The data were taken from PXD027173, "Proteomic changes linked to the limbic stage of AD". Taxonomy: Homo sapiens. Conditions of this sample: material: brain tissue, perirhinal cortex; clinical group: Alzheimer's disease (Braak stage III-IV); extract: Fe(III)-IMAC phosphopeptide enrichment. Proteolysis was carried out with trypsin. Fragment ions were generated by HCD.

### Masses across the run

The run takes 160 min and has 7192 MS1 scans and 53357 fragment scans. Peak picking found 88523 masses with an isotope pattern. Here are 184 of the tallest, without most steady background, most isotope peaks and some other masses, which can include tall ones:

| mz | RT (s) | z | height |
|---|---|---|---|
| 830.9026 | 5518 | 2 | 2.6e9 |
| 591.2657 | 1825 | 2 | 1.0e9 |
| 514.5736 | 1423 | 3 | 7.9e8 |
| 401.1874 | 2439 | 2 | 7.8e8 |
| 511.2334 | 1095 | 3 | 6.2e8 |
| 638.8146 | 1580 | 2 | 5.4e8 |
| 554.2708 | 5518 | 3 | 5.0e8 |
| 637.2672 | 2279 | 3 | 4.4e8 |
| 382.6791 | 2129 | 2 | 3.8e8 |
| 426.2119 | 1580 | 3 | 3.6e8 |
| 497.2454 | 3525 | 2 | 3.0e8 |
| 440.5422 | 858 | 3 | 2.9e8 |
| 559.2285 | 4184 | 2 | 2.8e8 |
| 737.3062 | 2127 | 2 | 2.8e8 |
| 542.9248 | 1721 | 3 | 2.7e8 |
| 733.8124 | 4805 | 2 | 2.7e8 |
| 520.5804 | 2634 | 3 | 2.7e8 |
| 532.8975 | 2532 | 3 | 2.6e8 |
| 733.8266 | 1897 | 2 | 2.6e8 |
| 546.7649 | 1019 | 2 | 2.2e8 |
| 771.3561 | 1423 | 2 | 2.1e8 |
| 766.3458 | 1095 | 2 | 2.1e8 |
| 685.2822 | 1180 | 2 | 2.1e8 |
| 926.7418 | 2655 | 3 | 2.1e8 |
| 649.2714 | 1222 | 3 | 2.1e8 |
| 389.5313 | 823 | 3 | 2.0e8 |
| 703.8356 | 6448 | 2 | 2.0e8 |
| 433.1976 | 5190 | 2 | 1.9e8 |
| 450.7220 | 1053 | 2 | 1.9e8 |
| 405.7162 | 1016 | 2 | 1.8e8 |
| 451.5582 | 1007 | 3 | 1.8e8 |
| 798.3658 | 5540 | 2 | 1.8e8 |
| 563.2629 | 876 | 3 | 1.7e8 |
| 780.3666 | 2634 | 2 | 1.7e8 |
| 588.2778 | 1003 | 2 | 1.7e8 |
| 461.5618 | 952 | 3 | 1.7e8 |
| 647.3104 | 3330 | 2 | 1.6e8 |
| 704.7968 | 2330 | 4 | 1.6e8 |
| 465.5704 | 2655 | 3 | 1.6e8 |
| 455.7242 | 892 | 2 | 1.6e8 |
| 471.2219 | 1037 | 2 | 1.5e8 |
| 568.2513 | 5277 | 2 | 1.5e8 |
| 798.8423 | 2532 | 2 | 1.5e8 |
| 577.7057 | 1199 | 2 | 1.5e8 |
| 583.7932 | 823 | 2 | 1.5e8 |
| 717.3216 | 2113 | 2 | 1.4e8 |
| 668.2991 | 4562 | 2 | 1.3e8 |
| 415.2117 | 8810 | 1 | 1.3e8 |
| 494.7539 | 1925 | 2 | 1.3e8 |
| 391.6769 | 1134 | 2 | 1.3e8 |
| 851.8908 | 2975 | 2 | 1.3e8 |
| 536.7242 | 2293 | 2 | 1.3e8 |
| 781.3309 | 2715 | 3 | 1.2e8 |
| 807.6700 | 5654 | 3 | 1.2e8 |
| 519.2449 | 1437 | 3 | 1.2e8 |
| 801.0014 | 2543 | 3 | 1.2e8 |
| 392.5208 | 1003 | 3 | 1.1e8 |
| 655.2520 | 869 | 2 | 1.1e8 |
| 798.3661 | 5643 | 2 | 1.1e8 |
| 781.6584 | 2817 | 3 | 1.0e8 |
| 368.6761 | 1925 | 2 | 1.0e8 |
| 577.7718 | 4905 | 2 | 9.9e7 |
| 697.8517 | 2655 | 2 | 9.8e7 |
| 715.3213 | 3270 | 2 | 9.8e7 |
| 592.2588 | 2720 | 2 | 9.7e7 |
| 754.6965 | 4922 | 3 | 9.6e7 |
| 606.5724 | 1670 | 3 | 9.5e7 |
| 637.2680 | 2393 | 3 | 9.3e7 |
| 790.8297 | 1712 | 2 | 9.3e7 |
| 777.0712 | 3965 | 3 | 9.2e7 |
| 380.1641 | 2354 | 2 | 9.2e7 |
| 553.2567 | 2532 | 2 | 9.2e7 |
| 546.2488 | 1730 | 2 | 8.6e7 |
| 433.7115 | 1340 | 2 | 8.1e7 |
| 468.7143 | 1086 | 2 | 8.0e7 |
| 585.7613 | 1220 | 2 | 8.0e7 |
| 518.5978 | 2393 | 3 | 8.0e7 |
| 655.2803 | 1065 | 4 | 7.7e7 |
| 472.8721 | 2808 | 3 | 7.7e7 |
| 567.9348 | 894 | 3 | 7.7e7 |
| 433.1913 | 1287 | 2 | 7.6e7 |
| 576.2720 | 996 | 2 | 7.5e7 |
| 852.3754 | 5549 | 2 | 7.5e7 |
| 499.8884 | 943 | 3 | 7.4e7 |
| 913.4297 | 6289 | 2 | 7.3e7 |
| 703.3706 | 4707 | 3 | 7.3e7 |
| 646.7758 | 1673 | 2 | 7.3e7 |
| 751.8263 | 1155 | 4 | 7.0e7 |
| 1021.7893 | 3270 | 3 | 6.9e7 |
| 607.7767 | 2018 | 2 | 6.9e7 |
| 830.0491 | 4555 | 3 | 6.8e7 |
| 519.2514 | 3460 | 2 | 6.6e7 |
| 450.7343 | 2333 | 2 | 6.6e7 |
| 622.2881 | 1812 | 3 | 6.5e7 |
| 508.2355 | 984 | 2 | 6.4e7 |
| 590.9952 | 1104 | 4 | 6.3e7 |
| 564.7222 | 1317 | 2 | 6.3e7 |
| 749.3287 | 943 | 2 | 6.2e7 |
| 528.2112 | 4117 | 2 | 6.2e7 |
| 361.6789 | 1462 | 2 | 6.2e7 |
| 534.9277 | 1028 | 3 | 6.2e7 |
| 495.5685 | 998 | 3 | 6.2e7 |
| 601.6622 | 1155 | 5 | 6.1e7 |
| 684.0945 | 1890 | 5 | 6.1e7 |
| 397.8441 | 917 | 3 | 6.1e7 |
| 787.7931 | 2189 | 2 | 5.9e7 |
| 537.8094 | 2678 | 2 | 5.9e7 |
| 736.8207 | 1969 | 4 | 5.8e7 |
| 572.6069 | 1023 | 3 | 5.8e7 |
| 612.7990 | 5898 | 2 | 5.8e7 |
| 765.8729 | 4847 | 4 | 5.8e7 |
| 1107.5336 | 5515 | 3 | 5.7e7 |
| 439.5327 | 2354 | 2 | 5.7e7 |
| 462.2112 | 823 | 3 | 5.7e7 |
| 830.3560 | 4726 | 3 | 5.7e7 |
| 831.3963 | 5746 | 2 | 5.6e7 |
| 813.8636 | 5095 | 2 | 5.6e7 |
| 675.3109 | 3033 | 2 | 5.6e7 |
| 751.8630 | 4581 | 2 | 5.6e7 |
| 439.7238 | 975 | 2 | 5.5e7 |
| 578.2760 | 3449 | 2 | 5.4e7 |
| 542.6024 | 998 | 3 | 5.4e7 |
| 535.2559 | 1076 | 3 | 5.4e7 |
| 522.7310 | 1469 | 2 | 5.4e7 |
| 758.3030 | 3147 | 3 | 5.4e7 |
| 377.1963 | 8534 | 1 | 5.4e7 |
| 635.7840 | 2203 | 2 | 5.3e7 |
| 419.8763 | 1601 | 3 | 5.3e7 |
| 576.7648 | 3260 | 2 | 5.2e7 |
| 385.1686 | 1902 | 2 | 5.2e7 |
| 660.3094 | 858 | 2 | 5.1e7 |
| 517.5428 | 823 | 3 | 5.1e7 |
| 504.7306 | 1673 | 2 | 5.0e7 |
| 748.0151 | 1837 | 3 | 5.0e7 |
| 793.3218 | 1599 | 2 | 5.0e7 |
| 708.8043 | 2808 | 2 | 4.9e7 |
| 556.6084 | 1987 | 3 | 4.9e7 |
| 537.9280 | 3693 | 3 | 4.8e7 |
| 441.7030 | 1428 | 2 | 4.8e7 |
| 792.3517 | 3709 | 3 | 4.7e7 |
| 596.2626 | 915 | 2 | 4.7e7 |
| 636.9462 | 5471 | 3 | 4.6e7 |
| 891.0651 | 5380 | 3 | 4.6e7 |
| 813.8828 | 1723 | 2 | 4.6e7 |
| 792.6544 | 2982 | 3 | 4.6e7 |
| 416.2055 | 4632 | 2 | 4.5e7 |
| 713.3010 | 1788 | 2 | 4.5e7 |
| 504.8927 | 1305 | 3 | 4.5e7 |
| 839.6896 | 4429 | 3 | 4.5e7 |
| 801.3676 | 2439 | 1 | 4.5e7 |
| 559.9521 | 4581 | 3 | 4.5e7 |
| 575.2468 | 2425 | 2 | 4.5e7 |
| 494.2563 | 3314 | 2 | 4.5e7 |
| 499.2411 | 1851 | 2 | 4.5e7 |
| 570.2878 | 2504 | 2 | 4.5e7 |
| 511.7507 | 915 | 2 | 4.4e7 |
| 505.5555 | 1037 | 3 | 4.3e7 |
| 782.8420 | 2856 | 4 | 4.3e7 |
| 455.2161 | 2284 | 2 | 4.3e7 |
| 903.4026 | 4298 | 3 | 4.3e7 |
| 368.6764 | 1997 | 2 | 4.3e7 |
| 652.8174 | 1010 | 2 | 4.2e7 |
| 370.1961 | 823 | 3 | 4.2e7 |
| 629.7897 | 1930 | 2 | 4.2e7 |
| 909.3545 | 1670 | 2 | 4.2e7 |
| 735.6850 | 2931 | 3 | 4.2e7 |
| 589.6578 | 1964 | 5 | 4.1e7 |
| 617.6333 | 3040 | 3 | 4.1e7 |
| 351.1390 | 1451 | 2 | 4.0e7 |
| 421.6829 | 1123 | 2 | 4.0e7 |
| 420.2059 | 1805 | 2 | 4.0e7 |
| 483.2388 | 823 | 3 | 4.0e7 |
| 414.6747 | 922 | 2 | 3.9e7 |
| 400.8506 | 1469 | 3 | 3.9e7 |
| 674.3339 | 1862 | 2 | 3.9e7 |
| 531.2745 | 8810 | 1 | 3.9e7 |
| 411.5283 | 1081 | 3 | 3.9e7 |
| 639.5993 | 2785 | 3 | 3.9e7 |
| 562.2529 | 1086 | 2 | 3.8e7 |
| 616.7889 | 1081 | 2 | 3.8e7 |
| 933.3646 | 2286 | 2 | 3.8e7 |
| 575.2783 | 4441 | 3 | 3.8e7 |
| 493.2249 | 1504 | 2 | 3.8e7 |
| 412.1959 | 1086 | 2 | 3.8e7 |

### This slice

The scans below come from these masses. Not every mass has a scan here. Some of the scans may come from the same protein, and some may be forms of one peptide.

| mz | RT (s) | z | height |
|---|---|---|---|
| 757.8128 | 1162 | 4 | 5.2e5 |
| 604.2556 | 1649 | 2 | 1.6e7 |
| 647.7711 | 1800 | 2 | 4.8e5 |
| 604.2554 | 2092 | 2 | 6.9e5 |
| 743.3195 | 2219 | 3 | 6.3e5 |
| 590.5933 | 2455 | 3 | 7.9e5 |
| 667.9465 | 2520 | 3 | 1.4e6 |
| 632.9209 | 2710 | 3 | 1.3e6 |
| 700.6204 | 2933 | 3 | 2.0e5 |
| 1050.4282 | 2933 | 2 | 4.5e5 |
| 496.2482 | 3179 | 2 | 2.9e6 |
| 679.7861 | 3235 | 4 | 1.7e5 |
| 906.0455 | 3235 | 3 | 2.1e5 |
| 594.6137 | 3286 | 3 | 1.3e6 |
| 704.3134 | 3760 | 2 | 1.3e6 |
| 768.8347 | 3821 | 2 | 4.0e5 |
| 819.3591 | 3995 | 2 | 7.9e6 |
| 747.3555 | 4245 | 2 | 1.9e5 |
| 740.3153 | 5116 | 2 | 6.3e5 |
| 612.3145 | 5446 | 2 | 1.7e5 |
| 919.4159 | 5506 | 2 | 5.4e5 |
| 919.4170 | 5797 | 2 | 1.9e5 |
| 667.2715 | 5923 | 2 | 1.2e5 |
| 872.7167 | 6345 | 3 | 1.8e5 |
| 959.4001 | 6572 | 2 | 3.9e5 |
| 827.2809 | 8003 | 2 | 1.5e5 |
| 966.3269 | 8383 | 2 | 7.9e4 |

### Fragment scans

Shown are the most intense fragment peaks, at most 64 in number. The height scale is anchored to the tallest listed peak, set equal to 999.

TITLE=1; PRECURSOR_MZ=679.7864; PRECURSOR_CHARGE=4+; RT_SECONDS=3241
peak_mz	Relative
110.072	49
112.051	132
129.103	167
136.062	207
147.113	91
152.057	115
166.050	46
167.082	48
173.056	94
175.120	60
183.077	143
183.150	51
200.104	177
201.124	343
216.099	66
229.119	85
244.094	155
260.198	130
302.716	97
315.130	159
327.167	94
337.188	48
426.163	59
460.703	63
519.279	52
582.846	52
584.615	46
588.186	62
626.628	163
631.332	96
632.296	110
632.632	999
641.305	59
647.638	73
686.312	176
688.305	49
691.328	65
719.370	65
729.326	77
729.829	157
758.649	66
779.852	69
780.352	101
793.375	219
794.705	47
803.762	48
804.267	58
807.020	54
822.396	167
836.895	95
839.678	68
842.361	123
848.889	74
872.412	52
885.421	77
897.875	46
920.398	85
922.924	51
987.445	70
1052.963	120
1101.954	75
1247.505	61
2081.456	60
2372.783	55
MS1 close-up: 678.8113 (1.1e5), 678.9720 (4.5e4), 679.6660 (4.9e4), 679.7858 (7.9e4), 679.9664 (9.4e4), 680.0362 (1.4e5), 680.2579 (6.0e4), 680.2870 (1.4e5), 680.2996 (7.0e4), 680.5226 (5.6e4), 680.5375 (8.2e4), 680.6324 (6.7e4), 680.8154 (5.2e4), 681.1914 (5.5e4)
Peptide candidates: {"AQDGAAMEMQPLKS[Phospho]EEGGDGDEKDK": "confident"}
Source protein: Plasma membrane calcium-transporting ATPase 1 (ATP2B1, P20020)
Identified fragments:
129.103	y1-H2O
147.113	y1
183.077	b2-NH3
200.104	b2
244.094	DGA internal
315.130	b3
426.163	b5-NH3
460.703	y9^2+
519.279	y4
688.305	y13-H3PO4^2+
691.328	y6
758.649	y20^3+
793.375	y15-H3PO4^2+
839.678	y23^3+
842.361	y15^2+
897.875	y16-NH3^2+
920.398	y9
922.924	y17-H3PO4^2+
987.445	y18-H3PO4^2+
1052.963	y19-H3PO4^2+
1101.954	y19^2+
1247.505	y12-H3PO4

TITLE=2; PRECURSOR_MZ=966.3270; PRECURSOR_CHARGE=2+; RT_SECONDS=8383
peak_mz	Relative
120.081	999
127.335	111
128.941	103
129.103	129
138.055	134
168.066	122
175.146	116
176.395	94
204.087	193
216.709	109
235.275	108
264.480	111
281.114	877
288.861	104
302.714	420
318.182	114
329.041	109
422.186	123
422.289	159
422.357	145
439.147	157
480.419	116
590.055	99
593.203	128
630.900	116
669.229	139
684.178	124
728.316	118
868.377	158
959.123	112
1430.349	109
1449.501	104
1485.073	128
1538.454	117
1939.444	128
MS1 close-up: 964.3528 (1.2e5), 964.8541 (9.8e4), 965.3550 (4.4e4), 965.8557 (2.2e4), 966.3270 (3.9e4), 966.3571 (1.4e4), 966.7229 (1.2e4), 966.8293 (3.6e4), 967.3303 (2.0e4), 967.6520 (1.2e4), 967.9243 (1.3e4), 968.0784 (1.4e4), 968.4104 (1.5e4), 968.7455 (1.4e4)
Peptide candidates: {"EES[Phospho]EESDEDM[Oxidation]GFGLFD": "tentative", "EESEES[Phospho]DEDM[Oxidation]GFGLFD": "doubtful"}
The peaks do not settle the modification site.
Source protein: Putative ribosomal protein uL10-like (RPLP0P6, Q8NHW5) (or a close relative), if the peptide is right
Identified fragments for the leading candidate:
120.081	immonium F
281.114	y2
318.182	FGL internal
684.178	b5
1538.454	b13

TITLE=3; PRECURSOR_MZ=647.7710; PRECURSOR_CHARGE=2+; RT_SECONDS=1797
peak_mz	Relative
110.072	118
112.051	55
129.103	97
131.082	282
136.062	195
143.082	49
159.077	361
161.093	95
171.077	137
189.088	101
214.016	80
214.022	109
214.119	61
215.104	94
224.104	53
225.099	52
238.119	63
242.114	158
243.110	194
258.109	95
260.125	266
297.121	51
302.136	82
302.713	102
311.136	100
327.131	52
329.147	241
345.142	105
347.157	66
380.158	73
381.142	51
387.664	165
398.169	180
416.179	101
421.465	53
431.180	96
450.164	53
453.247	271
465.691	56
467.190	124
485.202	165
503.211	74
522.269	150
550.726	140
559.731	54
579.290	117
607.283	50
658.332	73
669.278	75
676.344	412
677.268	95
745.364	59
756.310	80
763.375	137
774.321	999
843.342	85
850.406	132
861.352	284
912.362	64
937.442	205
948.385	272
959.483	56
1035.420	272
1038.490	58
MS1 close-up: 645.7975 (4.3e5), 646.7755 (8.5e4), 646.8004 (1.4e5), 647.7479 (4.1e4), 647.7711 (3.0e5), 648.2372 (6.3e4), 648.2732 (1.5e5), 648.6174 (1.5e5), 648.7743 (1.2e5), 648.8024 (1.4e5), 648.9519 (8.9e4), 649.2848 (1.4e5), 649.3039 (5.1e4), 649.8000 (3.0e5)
Peptide candidates: {"SATSSSPGS[Phospho]PLHS": "tentative", "SATSSSPGS[Phospho]PIHS": "tentative"}
Mass alone cannot separate the I and L versions.
Source protein: Plasma membrane calcium-transporting ATPase 1 (ATP2B1, P20020) (or a close relative)
Identified fragments for the leading candidate:
110.072	immonium H
131.082	a2
159.077	b2
161.093	TS-CO internal
171.077	TS-H2O internal
189.088	TS internal
225.099	y2-H2O
242.114	b3-H2O
243.110	y2
260.125	b3
329.147	b4-H2O
347.157	b4
387.664	y7^2+
416.179	b5-H2O
431.180	y8^2+
453.247	y4
465.691	y9-H2O^2+
503.211	b6-H2O
522.269	y5-H3PO4
559.731	y11-H2O^2+
579.290	y6-H3PO4
669.278	PGS[Phospho]PLH internal
676.344	y7-H3PO4
677.268	y6
756.310	y7-H2O
763.375	y8-H3PO4
774.321	y7
843.342	y8-H2O
850.406	y9-H3PO4
861.352	y8
937.442	y10-H3PO4
948.385	y9
1035.420	y10
1038.490	y11-H3PO4

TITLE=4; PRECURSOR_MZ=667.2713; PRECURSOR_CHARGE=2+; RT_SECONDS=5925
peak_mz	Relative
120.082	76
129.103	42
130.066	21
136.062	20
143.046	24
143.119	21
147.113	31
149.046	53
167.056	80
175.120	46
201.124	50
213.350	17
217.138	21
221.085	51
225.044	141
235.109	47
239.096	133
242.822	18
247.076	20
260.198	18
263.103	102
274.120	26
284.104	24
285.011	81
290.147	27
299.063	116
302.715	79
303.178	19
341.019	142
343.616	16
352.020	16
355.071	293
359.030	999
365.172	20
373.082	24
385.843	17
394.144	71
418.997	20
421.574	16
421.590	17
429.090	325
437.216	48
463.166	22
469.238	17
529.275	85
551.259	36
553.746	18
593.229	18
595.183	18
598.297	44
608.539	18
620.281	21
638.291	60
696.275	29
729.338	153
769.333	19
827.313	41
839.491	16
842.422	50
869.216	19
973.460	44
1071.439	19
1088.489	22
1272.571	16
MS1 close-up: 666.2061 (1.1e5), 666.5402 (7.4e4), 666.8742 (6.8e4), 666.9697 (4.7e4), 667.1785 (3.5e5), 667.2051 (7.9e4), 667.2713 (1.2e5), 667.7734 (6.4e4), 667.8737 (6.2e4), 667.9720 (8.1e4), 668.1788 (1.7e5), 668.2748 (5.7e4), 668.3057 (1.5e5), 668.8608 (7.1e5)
Peptide candidates: {"FDMLMS[Phospho]PEGAR": "confident"}
Source protein: Leucine-rich repeat-containing protein 20 (LRRC20, Q8TCA0)
Identified fragments:
120.082	immonium F
175.120	y1
235.109	a2
263.103	b2
303.178	y3
365.172	y7-H3PO4^2+
394.144	b3
529.275	y5
598.297	y6-H3PO4
696.275	y6
729.338	y7-H3PO4
827.313	y7
842.422	y8-H3PO4
973.460	y9-H3PO4
1071.439	y9
1088.489	y10-H3PO4

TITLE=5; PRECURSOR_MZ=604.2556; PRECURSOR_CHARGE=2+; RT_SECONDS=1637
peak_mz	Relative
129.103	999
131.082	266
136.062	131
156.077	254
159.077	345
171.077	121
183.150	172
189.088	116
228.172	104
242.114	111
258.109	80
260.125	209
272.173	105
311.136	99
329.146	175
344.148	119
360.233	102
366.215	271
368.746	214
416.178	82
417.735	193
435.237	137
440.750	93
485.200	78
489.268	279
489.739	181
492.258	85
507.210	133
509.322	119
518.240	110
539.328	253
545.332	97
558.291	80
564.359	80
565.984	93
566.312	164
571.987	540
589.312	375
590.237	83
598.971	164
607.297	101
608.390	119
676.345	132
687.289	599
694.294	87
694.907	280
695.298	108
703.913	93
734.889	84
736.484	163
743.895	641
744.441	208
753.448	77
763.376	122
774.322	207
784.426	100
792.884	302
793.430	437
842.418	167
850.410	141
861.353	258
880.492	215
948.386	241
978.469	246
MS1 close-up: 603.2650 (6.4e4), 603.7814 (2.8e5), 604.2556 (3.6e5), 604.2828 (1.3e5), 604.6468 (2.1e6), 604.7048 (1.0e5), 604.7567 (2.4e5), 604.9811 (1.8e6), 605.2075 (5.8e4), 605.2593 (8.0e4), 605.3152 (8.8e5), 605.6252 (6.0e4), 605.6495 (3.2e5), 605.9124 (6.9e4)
Peptide candidates: {"SATSSSPGS[Phospho]PLH": "tentative", "SATSSSPGS[Phospho]PIH": "tentative"}
Mass alone cannot separate the I and L versions.
Source protein: Plasma membrane calcium-transporting ATPase 1 (ATP2B1, P20020) (or a close relative)
Identified fragments for the leading candidate:
131.082	a2
156.077	y1
159.077	b2
242.114	b3-H2O
260.125	b3
329.146	b4-H2O
344.148	y6^2+
366.215	y3
416.178	b5-H2O
435.237	y4-H3PO4
492.258	y5-H3PO4
589.312	y6-H3PO4
590.237	y5
676.345	y7-H3PO4
687.289	y6
763.376	y8-H3PO4
774.322	y7
850.410	y9-H3PO4
861.353	y8
948.386	y9

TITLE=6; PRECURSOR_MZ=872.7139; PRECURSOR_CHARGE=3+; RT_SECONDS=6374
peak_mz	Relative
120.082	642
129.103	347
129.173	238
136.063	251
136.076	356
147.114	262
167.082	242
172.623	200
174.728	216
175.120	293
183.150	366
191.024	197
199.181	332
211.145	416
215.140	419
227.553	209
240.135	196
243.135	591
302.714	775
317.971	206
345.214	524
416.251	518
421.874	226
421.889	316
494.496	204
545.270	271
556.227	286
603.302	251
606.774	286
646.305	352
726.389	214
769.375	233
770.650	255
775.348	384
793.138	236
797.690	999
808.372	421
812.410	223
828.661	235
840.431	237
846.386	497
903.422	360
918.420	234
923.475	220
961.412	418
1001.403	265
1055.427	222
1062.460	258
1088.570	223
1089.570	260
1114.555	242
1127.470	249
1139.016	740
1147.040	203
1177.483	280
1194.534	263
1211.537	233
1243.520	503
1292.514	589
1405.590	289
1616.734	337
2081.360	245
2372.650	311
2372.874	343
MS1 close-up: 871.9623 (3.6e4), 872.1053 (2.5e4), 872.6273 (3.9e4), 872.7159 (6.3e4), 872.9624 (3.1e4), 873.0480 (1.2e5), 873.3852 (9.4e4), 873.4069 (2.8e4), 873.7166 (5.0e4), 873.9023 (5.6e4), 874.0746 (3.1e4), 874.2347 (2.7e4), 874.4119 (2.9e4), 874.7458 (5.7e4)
Peptide candidates: {"IEDS[Phospho]EPHIPLIDDTDAEDDAPTK": "confident"}
Source protein: Plasma membrane calcium-transporting ATPase 1 (ATP2B1, P20020)
Identified fragments:
129.103	y1-H2O
147.114	y1
215.140	a2
243.135	b2
345.214	y3
416.251	y4
556.227	b5-H3PO4
646.305	y6
775.348	y7
808.372	y15^2+
846.386	y8
903.422	b8-H3PO4
961.412	y9
1001.403	b8
1062.460	y10
1177.483	y11
1211.537	b10
1243.520	y22-NH3^2+
1292.514	y12
1405.590	y13

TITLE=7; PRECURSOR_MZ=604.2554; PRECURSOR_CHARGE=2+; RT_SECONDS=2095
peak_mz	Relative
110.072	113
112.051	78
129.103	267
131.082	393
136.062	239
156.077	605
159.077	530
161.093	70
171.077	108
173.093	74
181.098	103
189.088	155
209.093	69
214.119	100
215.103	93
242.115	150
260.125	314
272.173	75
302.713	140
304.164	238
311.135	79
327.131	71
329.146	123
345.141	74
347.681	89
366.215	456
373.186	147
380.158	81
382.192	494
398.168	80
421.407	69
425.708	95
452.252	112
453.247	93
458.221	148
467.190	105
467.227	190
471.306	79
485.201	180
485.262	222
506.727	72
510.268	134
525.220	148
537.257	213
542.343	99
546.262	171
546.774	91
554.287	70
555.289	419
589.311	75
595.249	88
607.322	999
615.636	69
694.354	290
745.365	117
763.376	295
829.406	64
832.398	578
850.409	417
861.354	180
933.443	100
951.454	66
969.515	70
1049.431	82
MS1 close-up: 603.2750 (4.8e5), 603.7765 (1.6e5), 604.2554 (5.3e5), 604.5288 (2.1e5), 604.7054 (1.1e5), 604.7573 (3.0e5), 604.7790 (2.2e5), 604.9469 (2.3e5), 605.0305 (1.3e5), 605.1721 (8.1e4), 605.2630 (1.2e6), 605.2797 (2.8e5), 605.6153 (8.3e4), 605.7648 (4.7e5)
Peptide candidates: {"SATSS[Phospho]SPGSPLH": "tentative", "SATSS[Phospho]SPGSPIH": "tentative"}
Mass alone cannot separate the I and L versions.
Source protein: Plasma membrane calcium-transporting ATPase 1 (ATP2B1, P20020) (or a close relative)
Identified fragments for the leading candidate:
110.072	immonium H
131.082	a2
156.077	y1
159.077	b2
161.093	TS-CO internal
171.077	TS-H2O internal
173.093	AT internal
189.088	TS internal
242.115	b3-H2O
260.125	b3
304.164	y6^2+
329.146	b4-H2O
347.681	y7^2+
366.215	y3
382.192	y8-H3PO4^2+
425.708	y9-H3PO4^2+
452.252	PGSPL internal
453.247	y4
510.268	y5
525.220	y10^2+
589.311	y6-H2O
595.249	precursor-H2O^2+
607.322	y6
694.354	y7
763.376	y8-H3PO4
850.409	y9-H3PO4
861.354	y8
951.454	y10-H3PO4
1049.431	y10

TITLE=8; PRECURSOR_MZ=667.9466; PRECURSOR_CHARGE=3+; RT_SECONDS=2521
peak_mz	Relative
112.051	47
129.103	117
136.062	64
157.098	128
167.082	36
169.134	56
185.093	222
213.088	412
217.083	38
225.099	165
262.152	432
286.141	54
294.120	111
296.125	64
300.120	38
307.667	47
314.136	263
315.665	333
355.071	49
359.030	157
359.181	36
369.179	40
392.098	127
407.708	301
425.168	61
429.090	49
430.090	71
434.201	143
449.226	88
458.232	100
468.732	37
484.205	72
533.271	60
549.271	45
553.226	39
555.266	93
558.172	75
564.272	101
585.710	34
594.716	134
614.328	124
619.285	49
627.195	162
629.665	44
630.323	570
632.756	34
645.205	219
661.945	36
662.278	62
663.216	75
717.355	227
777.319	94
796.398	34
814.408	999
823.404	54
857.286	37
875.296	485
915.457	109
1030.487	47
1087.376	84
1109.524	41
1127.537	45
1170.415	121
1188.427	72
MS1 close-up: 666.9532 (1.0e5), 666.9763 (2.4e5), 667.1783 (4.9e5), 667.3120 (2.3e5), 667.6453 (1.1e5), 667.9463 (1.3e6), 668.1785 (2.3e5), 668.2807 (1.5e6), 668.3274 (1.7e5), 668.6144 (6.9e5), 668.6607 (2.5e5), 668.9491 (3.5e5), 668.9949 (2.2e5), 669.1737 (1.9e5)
Peptide candidates: {"SHS[Phospho]PSSPDPDTPSPVGDSR": "confident"}
Source protein: Stromal interaction molecule 1 (STIM1, Q13586)
Identified fragments:
129.103	VG-CO internal
157.098	VG internal
167.082	PS-H2O internal
185.093	PS internal
213.088	PD internal
217.083	DT internal
225.099	b2
262.152	y2
286.141	TPS internal
294.120	b3-H3PO4
296.125	PDT-H2O internal
300.120	SPD internal
314.136	PDT internal
315.665	y6^2+
359.181	y7^2+
369.179	PSSP internal
392.098	b3
407.708	y8^2+
425.168	PDPD internal
434.201	y4
449.226	y9-H2O^2+
458.232	y9^2+
484.205	PSSPD internal
533.271	y5
555.266	y11-H2O^2+
558.172	b5-H2O
564.272	y11^2+
585.710	b11-H2O^2+
594.716	b11^2+
630.323	y6
645.205	b6-H2O
661.945	precursor-H2O^3+
662.278	precursor-NH3^3+
663.216	b6
717.355	y7
777.319	b8-H3PO4
796.398	y8-H2O
814.408	y8
857.286	b8-H2O
875.296	b8
915.457	y9
1030.487	y10
1087.376	b10
1109.524	y11-H2O
1127.537	y11
1170.415	b11-H2O
1188.427	b11

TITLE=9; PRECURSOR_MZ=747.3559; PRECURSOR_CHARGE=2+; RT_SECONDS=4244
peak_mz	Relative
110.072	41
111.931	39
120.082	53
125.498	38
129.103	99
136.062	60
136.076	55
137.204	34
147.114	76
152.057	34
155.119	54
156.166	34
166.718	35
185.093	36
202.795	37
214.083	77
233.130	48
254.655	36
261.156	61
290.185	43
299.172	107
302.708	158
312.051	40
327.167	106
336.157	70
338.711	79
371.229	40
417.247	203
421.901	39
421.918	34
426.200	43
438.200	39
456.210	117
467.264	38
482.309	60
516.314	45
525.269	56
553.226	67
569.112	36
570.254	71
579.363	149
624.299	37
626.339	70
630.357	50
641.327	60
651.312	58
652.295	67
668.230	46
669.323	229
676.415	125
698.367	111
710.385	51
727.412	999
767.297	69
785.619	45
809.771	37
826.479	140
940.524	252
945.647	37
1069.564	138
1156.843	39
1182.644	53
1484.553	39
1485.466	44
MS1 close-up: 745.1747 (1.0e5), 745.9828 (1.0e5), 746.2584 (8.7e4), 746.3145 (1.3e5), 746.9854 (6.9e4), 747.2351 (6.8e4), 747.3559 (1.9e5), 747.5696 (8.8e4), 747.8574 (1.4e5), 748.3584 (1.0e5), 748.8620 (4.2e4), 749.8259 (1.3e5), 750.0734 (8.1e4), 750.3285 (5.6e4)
Peptide candidates: {"SGS[Phospho]LENVPNVGVNK": "fairly confident", "S[Phospho]GSLENVPNVGVNK": "doubtful"}
The peaks do not settle the modification site.
Source protein: Biliverdin reductase A (BLVRA, P53004)
Identified fragments for the leading candidate:
129.103	y1-H2O
147.114	y1
214.083	b3-H3PO4
261.156	y2
327.167	b4-H3PO4
417.247	y4
456.210	b5-H3PO4
467.264	PNVGV internal
516.314	y5
570.254	b6-H3PO4
626.339	y12-H3PO4^2+
630.357	y6
668.230	b6
669.323	b7-H3PO4
698.367	precursor-H3PO4^2+
710.385	y7-NH3
727.412	y7
767.297	b7
826.479	y8
940.524	y9
1069.564	y10
1182.644	y11

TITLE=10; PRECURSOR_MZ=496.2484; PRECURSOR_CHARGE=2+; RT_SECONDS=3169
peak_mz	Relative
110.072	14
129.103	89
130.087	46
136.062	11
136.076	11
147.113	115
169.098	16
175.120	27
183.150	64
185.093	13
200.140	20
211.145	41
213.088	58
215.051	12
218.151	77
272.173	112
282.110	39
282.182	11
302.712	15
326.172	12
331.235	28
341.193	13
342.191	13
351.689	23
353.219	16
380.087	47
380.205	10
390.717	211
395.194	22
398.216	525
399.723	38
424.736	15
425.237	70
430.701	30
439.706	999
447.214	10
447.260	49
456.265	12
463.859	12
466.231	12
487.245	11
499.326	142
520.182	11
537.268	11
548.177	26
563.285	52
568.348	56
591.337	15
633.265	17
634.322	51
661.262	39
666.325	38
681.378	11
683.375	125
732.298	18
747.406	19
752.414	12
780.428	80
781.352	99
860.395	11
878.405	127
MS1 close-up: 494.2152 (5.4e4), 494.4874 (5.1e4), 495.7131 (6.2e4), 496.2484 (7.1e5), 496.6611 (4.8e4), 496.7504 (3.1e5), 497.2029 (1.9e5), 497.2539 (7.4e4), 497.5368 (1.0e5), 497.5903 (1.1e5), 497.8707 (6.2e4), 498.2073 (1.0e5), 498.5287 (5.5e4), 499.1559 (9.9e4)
Peptide candidates: {"LPDS[Phospho]PALAK": "confident"}
Source protein: Stromal interaction molecule 1 (STIM1, Q13586)
Identified fragments:
129.103	y1-H2O
130.087	y1-NH3
147.113	y1
169.098	PA internal
183.150	a2
185.093	PD-CO internal
200.140	y2-H2O
211.145	b2
213.088	PD internal
218.151	y2
282.182	PAL internal
326.172	b3
331.235	y3
342.191	y7-H3PO4^2+
353.219	PALA internal
380.087	PDS[Phospho] internal
390.717	y8-H3PO4^2+
395.194	b4-H3PO4
430.701	y8-H2O^2+
439.706	y8^2+
447.260	precursor-H3PO4^2+
487.245	precursor-H2O^2+
499.326	y5
548.177	PDS[Phospho]PA internal
563.285	b6-H3PO4
568.348	y6-H3PO4
633.265	a6
661.262	b6
666.325	y6
683.375	y7-H3PO4
747.406	b8-H3PO4
780.428	y8-H3PO4
781.352	y7
860.395	y8-H2O
878.405	y8

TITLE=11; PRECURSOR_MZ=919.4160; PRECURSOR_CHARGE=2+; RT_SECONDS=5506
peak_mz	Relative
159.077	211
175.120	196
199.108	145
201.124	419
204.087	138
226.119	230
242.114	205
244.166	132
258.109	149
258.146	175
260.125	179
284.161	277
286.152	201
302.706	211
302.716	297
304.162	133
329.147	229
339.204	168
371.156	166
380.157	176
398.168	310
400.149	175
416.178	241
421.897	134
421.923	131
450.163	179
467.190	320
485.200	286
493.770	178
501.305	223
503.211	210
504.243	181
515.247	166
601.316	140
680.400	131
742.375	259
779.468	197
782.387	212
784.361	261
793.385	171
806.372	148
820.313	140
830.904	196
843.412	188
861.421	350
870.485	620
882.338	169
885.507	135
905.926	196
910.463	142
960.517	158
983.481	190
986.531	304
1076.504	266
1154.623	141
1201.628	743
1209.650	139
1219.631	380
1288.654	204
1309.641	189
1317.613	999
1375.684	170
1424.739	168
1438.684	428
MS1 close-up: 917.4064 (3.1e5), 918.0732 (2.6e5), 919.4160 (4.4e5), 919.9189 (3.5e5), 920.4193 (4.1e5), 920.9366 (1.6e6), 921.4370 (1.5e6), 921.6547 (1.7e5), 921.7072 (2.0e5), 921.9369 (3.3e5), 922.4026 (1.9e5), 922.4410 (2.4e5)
Peptide candidates: {"SATSSSPGSPLHSLETS[Phospho]L": "fairly confident"}
Source protein: Plasma membrane calcium-transporting ATPase 1 (ATP2B1, P20020) (or a close relative)
Identified fragments:
159.077	b2
201.124	y2-H3PO4
242.114	b3-H2O
260.125	b3
329.147	b4-H2O
400.149	y3
416.178	b5-H2O
503.211	b6-H2O
1076.504	y9
1219.631	y12-H3PO4
1309.641	b14
1317.613	y12
1438.684	b15

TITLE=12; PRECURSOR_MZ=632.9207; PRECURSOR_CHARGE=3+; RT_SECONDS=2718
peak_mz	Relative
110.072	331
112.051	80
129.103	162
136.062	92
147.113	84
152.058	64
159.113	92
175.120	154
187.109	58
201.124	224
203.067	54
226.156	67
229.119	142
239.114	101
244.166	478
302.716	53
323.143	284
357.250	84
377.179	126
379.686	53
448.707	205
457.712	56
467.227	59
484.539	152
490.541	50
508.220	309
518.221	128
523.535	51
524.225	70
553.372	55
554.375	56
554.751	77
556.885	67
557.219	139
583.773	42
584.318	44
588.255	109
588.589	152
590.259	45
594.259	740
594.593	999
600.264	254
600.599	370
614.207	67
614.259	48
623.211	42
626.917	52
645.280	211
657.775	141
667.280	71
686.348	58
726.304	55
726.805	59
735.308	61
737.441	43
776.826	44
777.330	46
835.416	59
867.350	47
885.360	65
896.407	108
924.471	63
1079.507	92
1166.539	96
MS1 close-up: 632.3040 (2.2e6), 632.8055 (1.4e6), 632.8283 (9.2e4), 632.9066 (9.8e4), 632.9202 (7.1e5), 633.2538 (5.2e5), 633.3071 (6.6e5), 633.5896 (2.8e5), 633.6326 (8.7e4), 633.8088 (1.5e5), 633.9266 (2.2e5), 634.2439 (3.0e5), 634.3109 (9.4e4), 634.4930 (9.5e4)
Peptide candidates: {"DLTHSDSES[Phospho]SLHMSDR": "tentative", "DLTHSDSESS[Phospho]LHMSDR": "tentative"}
The peaks do not settle the modification site.
Source protein: Stromal interaction molecule 1 (STIM1, Q13586)
Identified fragments for the leading candidate:
110.072	immonium H
175.120	y1
201.124	a2
229.119	b2
323.143	y5^2+
377.179	y3
379.686	y6^2+
457.712	y8-H3PO4^2+
467.227	b4
508.220	y4
556.885	y14^3+
600.264	precursor-H3PO4^3+
600.599	precursor-H3PO4^3+ iso1
626.917	precursor-H2O^3+
645.280	y5
735.308	y13-H3PO4^2+
867.350	b8-H2O
885.360	b8

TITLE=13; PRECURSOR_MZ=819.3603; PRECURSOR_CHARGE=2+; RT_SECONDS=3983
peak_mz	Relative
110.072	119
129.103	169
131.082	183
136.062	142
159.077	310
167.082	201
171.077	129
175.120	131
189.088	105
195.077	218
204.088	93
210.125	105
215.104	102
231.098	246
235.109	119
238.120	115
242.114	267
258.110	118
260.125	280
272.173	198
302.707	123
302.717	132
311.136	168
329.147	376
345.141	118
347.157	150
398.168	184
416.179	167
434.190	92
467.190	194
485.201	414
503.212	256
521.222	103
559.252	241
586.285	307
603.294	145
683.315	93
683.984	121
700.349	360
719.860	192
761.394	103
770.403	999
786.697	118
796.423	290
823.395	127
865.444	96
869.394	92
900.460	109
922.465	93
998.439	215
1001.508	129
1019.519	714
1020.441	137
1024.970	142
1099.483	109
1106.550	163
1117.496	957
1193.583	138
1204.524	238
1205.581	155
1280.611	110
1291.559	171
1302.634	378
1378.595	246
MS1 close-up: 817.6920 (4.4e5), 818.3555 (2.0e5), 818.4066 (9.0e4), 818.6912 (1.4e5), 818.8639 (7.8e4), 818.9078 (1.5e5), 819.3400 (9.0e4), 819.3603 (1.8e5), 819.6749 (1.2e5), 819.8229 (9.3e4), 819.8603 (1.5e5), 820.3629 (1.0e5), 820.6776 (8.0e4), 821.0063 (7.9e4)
Peptide candidates: {"SATSSSPGS[Phospho]PLHSLET": "tentative", "SATSSSPGS[Phospho]PIHSLET": "tentative"}
Mass alone cannot separate the I and L versions.
Source protein: Plasma membrane calcium-transporting ATPase 1 (ATP2B1, P20020) (or a close relative)
Identified fragments for the leading candidate:
110.072	immonium H
131.082	a2
159.077	b2
171.077	TS-H2O internal
189.088	TS internal
231.098	y2-H2O
242.114	b3-H2O
260.125	b3
329.147	b4-H2O
347.157	b4
416.179	b5-H2O
434.190	b5
503.212	b6-H2O
521.222	b6
559.252	y10^2+
586.285	y5
796.423	y7
865.444	y8-H3PO4
922.465	y9-H3PO4
1019.519	y10-H3PO4
1020.441	y9
1099.483	y10-H2O
1106.550	y11-H3PO4
1117.496	y10
1193.583	y12-H3PO4
1204.524	y11
1280.611	y13-H3PO4
1291.559	y12
1378.595	y13

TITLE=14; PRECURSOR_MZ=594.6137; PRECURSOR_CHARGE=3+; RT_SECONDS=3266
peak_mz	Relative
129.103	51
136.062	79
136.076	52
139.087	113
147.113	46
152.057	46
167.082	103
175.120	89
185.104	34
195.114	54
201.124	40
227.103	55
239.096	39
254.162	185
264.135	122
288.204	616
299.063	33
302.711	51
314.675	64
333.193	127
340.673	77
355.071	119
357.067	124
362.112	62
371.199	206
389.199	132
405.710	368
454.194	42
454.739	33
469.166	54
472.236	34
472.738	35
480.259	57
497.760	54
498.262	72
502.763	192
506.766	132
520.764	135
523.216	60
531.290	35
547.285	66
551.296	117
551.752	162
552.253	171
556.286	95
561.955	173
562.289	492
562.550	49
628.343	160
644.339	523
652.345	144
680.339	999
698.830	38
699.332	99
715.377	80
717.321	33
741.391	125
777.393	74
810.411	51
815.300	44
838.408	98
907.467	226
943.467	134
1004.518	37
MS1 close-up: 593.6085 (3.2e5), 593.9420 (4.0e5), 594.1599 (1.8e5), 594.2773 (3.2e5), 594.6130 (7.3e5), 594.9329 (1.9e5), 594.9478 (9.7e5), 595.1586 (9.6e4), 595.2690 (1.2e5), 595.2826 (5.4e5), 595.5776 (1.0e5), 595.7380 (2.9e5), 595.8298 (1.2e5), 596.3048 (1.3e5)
Peptide candidates: {"PRPEAEPPS[Phospho]PPSGDLR": "confident"}
Source protein: TBC1 domain family member 22A (TBC1D22A, Q8WUA7)
Identified fragments:
175.120	y1
195.114	PP internal
227.103	PE internal
254.162	b2
288.204	y2
340.673	b6^2+
362.112	PPS[Phospho] internal
371.199	y7^2+
389.199	b7^2+
405.710	y8-H3PO4^2+
454.194	PPSGD internal
472.236	b9-H3PO4^2+
472.738	b9-H3PO4^2+ iso1
480.259	b4
502.763	y10-H3PO4^2+
520.764	b10-H3PO4^2+
547.285	y5
551.296	b5
551.752	y10^2+
552.253	y10^2+ iso1
561.955	precursor-H3PO4^3+
644.339	y6
652.345	a6
680.339	b6
698.830	b14-H3PO4^2+
741.391	y7
777.393	b7
810.411	y8-H3PO4
907.467	y9-H3PO4
943.467	b9-H3PO4
1004.518	y10-H3PO4

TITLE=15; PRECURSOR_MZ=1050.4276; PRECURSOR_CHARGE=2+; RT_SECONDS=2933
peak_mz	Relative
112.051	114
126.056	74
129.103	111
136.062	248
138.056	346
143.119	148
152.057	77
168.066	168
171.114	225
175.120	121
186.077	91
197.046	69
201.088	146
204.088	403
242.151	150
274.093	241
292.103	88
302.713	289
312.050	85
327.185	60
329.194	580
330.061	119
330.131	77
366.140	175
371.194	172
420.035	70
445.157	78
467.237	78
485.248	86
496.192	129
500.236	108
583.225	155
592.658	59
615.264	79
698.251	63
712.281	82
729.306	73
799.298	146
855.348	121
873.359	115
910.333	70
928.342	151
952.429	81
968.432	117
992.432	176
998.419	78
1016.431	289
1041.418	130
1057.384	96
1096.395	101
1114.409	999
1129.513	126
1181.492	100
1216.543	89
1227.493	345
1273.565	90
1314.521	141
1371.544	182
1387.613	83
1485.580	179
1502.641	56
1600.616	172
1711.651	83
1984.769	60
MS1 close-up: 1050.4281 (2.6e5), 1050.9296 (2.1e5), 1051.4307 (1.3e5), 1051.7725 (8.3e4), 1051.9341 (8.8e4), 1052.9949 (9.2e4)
Peptide candidates: {"AVAEEDNGSIGEETDSS[Phospho]PGR": "confident"}
Source protein: Stromal interaction molecule 1 (STIM1, Q13586)
Identified fragments:
143.119	a2
171.114	b2
175.120	y1
201.088	AE internal
242.151	b3
329.194	y3
330.131	AEE internal
371.194	b4
445.157	AEED internal
485.248	y5-H3PO4
496.192	y4
500.236	b5
583.225	y5
615.264	b6
698.251	y6
712.281	b7-NH3
729.306	b7
799.298	y7
855.348	b9-H2O
873.359	b9
910.333	y8-H2O
928.342	y8
968.432	b10-H2O
1016.431	y10-H3PO4
1041.418	precursor-H2O^2+
1057.384	y9
1096.395	y10-H2O
1114.409	y10
1129.513	y11-H3PO4
1216.543	y12-H3PO4
1227.493	y11
1273.565	y13-H3PO4
1314.521	y12
1371.544	y13
1387.613	y14-H3PO4
1485.580	y14
1502.641	y15-H3PO4
1600.616	y15
1711.651	y16-H2O

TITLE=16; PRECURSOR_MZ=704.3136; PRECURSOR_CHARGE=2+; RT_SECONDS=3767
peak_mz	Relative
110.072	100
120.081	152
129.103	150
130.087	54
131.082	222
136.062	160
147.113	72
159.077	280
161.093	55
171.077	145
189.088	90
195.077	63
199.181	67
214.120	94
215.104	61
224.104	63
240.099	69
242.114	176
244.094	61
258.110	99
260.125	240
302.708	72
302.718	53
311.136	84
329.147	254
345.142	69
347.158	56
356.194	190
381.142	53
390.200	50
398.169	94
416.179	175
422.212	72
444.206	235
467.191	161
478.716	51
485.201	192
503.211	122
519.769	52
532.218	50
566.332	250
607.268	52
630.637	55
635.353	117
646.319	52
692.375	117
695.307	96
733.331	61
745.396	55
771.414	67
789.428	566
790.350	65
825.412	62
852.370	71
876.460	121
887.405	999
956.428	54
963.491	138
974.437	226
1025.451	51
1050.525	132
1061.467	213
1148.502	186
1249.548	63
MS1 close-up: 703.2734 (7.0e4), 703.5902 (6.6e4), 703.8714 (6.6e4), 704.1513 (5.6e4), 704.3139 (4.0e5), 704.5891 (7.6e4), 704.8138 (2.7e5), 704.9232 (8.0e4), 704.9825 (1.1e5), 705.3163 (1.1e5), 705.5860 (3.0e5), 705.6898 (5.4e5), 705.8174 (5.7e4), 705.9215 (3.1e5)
Peptide candidates: {"SATSSSPGS[Phospho]PLHSL": "tentative", "SATSSSPGS[Phospho]PIHSL": "tentative"}
Mass alone cannot separate the I and L versions.
Source protein: Plasma membrane calcium-transporting ATPase 1 (ATP2B1, P20020) (or a close relative)
Identified fragments for the leading candidate:
110.072	immonium H
131.082	a2
159.077	b2
161.093	TS-CO internal
171.077	TS-H2O internal
189.088	TS internal
242.114	b3-H2O
260.125	b3
329.147	b4-H2O
347.158	b4
356.194	y3
416.179	b5-H2O
444.206	y8^2+
478.716	y9-H2O^2+
503.211	b6-H2O
532.218	PGS[Phospho]PL internal
566.332	y5
635.353	y6-H3PO4
692.375	y7-H3PO4
695.307	precursor-H2O^2+
733.331	y6
789.428	y8-H3PO4
790.350	y7
876.460	y9-H3PO4
887.405	y8
956.428	y9-H2O
963.491	y10-H3PO4
974.437	y9
1050.525	y11-H3PO4
1061.467	y10
1148.502	y11
1249.548	y12

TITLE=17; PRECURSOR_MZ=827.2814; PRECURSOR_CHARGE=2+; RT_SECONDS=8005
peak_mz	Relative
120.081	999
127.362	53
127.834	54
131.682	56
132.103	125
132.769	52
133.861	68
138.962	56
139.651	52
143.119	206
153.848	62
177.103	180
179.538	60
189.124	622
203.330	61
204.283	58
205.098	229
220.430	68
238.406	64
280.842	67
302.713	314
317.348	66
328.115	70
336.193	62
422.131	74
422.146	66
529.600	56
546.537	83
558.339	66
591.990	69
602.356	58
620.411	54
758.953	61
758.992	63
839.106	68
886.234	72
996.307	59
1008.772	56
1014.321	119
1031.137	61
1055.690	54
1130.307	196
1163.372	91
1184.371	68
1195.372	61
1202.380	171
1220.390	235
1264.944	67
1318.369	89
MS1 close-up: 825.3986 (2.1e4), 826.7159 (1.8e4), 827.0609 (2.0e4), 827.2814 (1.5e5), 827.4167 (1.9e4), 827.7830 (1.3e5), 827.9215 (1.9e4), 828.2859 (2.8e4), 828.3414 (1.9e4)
Peptide candidates: {"EES[Phospho]EESDEDMGFGL": "tentative", "EESEES[Phospho]DEDMGFGL": "tentative"}
The peaks do not settle the modification site.
Source protein: Putative ribosomal protein uL10-like (RPLP0P6, Q8NHW5) (or a close relative)
Identified fragments for the leading candidate:
120.081	immonium F
132.103	y1
177.103	GF-CO internal
189.124	y2
205.098	GF internal
328.115	b3-H3PO4
336.193	y3
886.234	b7
1130.307	b9
1163.372	b10-H3PO4
1220.390	b11-H3PO4
1318.369	b11

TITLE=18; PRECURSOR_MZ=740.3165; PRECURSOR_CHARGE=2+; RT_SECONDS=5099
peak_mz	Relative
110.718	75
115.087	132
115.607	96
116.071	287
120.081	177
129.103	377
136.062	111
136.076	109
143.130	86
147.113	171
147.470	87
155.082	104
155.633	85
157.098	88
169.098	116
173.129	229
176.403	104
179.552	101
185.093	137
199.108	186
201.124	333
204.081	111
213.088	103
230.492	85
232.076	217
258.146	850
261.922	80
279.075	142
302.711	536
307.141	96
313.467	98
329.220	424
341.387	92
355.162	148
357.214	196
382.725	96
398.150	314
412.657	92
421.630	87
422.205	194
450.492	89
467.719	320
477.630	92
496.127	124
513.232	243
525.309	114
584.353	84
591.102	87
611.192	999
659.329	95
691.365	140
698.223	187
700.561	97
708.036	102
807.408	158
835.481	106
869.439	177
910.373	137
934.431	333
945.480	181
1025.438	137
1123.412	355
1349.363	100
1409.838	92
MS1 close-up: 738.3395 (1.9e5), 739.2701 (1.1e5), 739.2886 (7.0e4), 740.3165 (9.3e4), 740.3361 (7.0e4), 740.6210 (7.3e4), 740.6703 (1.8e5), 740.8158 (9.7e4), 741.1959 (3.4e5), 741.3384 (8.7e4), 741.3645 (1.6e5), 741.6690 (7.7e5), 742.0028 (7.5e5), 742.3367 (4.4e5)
Peptide candidates: {"SLGVPAGEASPGC[Carbamidomethyl]T[Phospho]P": "confident"}
Source protein: Copine-7 (CPNE7, Q9UBL6)
Identified fragments:
116.071	y1
173.129	a2
199.108	y2-H3PO4
201.124	b2
258.146	b3
279.075	y2-H2O
329.220	a4
355.162	PAGE internal
357.214	b4
496.127	y4-H2O
513.232	PAGEAS internal
525.309	b6
611.192	y5
698.223	y6
869.439	b10
1025.438	y11-H3PO4
1123.412	y11

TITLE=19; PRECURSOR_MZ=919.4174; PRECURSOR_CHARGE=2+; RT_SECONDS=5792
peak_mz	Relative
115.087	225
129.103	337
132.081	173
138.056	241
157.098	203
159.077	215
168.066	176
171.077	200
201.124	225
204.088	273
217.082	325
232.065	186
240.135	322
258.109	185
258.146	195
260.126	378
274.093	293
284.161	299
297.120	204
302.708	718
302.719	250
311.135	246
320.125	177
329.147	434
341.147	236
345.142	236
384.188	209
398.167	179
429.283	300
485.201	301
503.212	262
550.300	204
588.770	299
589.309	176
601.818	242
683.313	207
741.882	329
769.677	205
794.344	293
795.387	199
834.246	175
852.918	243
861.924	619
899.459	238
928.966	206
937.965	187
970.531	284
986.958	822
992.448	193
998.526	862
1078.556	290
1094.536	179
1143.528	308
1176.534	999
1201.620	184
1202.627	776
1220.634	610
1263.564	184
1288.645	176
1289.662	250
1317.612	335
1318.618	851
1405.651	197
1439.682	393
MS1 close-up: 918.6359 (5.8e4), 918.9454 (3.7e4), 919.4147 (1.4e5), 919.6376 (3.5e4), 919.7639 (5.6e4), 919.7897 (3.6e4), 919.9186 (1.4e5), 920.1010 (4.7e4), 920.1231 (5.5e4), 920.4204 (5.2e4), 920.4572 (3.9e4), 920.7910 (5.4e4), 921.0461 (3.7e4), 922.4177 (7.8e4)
Peptide candidates: {"SATSSSPGS[Phospho]PLHSLETSL": "tentative", "SATSSSPGSPLHS[Phospho]LETSL": "doubtful"}
The peaks do not settle the modification site.
Source protein: Plasma membrane calcium-transporting ATPase 1 (ATP2B1, P20020) (or a close relative), if the peptide is right
Identified fragments for the leading candidate:
159.077	b2
201.124	y2-H2O
260.126	b3
329.147	b4-H2O
503.212	b6-H2O
1317.612	y12

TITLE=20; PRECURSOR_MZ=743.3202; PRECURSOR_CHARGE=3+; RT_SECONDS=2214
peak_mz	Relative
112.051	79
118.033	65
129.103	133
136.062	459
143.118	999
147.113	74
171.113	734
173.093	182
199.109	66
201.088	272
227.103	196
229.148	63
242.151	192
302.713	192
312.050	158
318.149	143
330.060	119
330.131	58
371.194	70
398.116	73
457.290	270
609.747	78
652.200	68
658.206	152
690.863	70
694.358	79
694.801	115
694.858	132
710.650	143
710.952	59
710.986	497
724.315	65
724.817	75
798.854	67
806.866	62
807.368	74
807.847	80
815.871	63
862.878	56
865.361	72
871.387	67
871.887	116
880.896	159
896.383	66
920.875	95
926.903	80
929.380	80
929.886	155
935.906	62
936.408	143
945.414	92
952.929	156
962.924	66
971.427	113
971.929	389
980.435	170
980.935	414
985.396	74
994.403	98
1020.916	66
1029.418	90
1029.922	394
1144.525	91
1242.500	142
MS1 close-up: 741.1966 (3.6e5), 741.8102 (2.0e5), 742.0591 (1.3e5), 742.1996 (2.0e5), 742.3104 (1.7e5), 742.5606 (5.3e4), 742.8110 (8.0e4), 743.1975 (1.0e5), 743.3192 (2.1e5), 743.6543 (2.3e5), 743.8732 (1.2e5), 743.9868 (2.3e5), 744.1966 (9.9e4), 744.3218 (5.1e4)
Compared with scan 15, the neutral mass is about 128.10 Da heavier. Recurring here: that scan's b2, b3 and b4. Shifted by that mass: scan 15's y3 to 457.290 (y4 here), y10 to 1242.500 (y11 here).
Peptide candidates: {"AVAEEDNGSIGEETDSS[Phospho]PGRK": "tentative", "AVAEEDNGSIGEET[Phospho]DSSPGRK": "doubtful", "AVAEEDNGSIGEETDS[Phospho]SPGRK": "doubtful"}
The peaks do not settle the modification site.
Source protein: Stromal interaction molecule 1 (STIM1, Q13586)
Identified fragments for the leading candidate:
129.103	y1-H2O
143.118	a2
147.113	y1
171.113	b2
229.148	y4^2+
242.151	b3
330.131	AEE internal
371.194	b4
457.290	y4
815.871	y16-H3PO4^2+
920.875	y17-NH3^2+
929.380	y17^2+
929.886	y17^2+ iso1
980.435	y19-H3PO4^2+
985.396	y18-NH3^2+
1020.916	y19-NH3^2+
1029.418	y19^2+
1144.525	y11-H3PO4
1242.500	y11

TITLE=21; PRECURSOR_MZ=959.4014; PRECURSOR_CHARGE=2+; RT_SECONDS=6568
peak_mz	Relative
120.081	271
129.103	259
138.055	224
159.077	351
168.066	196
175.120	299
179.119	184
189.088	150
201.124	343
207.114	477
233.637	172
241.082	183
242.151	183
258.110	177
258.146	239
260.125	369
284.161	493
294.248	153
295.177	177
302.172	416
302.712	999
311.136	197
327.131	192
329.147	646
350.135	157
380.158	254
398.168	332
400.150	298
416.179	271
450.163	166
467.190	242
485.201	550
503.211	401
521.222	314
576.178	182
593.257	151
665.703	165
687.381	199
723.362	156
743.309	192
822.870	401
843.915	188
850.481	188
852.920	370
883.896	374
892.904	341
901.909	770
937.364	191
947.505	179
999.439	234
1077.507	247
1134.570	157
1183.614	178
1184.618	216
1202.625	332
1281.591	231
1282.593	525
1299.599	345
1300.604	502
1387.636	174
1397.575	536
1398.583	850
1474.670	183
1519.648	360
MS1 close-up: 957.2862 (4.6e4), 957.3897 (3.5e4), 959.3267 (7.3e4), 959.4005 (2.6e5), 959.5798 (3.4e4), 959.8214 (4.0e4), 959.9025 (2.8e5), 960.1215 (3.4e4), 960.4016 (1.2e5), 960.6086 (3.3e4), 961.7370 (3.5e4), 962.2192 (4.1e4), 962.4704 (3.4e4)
Relative to scan 11, the neutral mass is about 79.97 Da heavier. Recurring here: that scan's b2, b3 and y3. Shifted by that mass: that scan's y12 to 1397.575.
Peptide candidates: {"SATSSSPGS[Phospho]PLHSLETS[Phospho]L": "tentative", "SATSSSPGS[Phospho]PLHSLET[Phospho]SL": "doubtful", "SATSSSPGS[Phospho]PIHSLET[Phospho]SL": "doubtful"}
Source protein: Plasma membrane calcium-transporting ATPase 1 (ATP2B1, P20020) (or a close relative)
Identified fragments for the leading candidate:
159.077	b2
201.124	y2-H3PO4
260.125	b3
302.172	y3-H3PO4
329.147	b4-H2O
400.150	y3
416.179	b5-H2O
503.211	b6-H2O
521.222	b6
1299.599	y12-H3PO4
1300.604	y12-H3PO4 iso1
1397.575	y12
1398.583	y12 iso1

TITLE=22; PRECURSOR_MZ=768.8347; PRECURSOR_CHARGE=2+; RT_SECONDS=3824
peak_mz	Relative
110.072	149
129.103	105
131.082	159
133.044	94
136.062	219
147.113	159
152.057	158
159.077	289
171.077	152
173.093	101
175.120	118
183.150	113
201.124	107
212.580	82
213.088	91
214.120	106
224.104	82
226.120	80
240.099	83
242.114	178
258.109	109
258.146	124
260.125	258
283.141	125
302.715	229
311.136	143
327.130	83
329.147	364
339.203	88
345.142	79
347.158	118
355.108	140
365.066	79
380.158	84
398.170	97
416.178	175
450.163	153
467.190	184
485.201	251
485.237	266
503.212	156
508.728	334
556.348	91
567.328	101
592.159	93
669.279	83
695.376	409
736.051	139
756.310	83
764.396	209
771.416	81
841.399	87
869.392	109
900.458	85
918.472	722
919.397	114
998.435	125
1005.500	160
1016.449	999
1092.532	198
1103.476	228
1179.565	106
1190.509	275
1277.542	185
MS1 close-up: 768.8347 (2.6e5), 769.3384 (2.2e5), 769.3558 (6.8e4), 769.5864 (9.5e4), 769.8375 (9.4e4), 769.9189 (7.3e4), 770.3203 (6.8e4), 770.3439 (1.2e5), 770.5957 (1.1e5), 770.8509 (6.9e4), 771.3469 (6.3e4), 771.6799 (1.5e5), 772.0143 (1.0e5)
Peptide candidates: {"SATSSSPGS[Phospho]PLHSLE": "tentative", "SATSSSPGS[Phospho]PIHSLE": "tentative"}
Mass alone cannot separate the I and L versions.
Source protein: Plasma membrane calcium-transporting ATPase 1 (ATP2B1, P20020) (or a close relative)
Identified fragments for the leading candidate:
110.072	immonium H
131.082	a2
159.077	b2
173.093	AT internal
201.124	SL internal
242.114	b3-H2O
260.125	b3
329.147	b4-H2O
347.158	b4
416.178	b5-H2O
485.237	y4
503.212	b6-H2O
508.728	y9^2+
669.279	PGS[Phospho]PLH internal
695.376	y6
764.396	y7-H3PO4
918.472	y9-H3PO4
919.397	y8
998.435	y9-H2O
1005.500	y10-H3PO4
1016.449	y9
1092.532	y11-H3PO4
1103.476	y10
1179.565	y12-H3PO4
1190.509	y11
1277.542	y12

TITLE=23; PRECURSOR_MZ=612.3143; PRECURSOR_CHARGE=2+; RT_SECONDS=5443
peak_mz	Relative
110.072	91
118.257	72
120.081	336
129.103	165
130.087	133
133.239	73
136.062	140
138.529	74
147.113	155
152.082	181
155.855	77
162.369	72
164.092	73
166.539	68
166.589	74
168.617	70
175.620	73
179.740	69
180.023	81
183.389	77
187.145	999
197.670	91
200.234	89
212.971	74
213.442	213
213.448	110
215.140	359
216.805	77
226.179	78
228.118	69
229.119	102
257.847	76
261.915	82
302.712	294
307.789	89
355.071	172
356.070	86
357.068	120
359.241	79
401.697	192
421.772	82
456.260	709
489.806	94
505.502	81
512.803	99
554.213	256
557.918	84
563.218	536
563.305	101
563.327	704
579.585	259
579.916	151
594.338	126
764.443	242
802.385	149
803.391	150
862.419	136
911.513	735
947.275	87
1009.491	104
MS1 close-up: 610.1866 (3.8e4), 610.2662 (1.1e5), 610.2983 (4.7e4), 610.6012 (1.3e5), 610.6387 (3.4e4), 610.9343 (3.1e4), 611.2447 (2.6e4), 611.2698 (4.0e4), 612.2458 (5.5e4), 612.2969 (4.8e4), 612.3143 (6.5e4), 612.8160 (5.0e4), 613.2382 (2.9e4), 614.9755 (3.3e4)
Peptide candidates: no confident match

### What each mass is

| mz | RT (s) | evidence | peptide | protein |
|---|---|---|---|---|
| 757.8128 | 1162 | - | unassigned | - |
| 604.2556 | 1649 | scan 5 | SATSSSPGS[Phospho]PLH (I or L uncertain) | ATP2B1 (or a close relative) |
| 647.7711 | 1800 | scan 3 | SATSSSPGS[Phospho]PLHS (I or L uncertain) | ATP2B1 (or a close relative) |
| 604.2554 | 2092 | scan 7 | SATSS[Phospho]SPGSPLH (I or L uncertain) | ATP2B1 (or a close relative) |
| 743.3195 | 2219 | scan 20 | AVAEEDNGSIGEETDSS[Phospho]PGRK (site uncertain) | STIM1 |
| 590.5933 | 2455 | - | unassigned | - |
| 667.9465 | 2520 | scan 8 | SHS[Phospho]PSSPDPDTPSPVGDSR | STIM1 |
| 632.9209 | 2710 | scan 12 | DLTHSDSES[Phospho]SLHMSDR (site uncertain) | STIM1 |
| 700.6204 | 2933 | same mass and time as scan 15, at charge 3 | AVAEEDNGSIGEETDSS[Phospho]PGR | STIM1 |
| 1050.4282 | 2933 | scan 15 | AVAEEDNGSIGEETDSS[Phospho]PGR | STIM1 |
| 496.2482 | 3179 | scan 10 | LPDS[Phospho]PALAK | STIM1 |
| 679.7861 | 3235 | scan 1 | AQDGAAMEMQPLKS[Phospho]EEGGDGDEKDK | ATP2B1 |
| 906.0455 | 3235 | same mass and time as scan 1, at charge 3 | AQDGAAMEMQPLKS[Phospho]EEGGDGDEKDK | ATP2B1 |
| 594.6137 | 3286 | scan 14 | PRPEAEPPS[Phospho]PPSGDLR | TBC1D22A |
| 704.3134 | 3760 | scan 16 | SATSSSPGS[Phospho]PLHSL (I or L uncertain) | ATP2B1 (or a close relative) |
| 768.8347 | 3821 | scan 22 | SATSSSPGS[Phospho]PLHSLE (I or L uncertain) | ATP2B1 (or a close relative) |
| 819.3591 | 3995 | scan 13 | SATSSSPGS[Phospho]PLHSLET (I or L uncertain) | ATP2B1 (or a close relative) |
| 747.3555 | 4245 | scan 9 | SGS[Phospho]LENVPNVGVNK (site uncertain) | BLVRA |
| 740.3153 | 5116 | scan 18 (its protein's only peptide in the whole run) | SLGVPAGEASPGC[Carbamidomethyl]T[Phospho]P | CPNE7 (rests on one peptide) |
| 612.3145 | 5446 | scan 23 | unassigned | - |
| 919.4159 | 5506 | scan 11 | SATSSSPGSPLHSLETS[Phospho]L | ATP2B1 (or a close relative) |
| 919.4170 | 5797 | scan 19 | SATSSSPGS[Phospho]PLHSLETSL (only a guess) | ATP2B1 (or a close relative), if the peptide is right |
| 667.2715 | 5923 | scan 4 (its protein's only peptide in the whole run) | FDMLMS[Phospho]PEGAR | LRRC20 (rests on one peptide) |
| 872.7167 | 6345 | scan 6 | IEDS[Phospho]EPHIPLIDDTDAEDDAPTK | ATP2B1 |
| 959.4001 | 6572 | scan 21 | SATSSSPGS[Phospho]PLHSLETS[Phospho]L (site uncertain) | ATP2B1 (or a close relative) |
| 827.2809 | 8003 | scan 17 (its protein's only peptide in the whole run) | EES[Phospho]EESDEDMGFGL (site uncertain) | RPLP0P6 (or a close relative) (rests on one peptide) |
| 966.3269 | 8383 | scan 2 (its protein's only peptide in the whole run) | EES[Phospho]EESDEDM[Oxidation]GFGLFD (uncertain) | RPLP0P6 (or a close relative), if the peptide is right (rests on one peptide) |

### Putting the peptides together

- Scans 1, 3, 5, 6, 7, 11, 13, 16, 21 and 22: 8 peptides of Plasma membrane calcium-transporting ATPase 1 (ATP2B1, P20020). These scans cover residues 325-349, 1152-1174 and 1203-1220 of its 1220 residues. 6 of the peptides could also come from a close relative. Scan 19 may belong here too.
- Scans 8, 10, 12, 15 and 20: 5 peptides of Stromal interaction molecule 1 (STIM1, Q13586). These scans cover residues 515-530, 572-580, 616-634 and 652-672 of its 685 residues.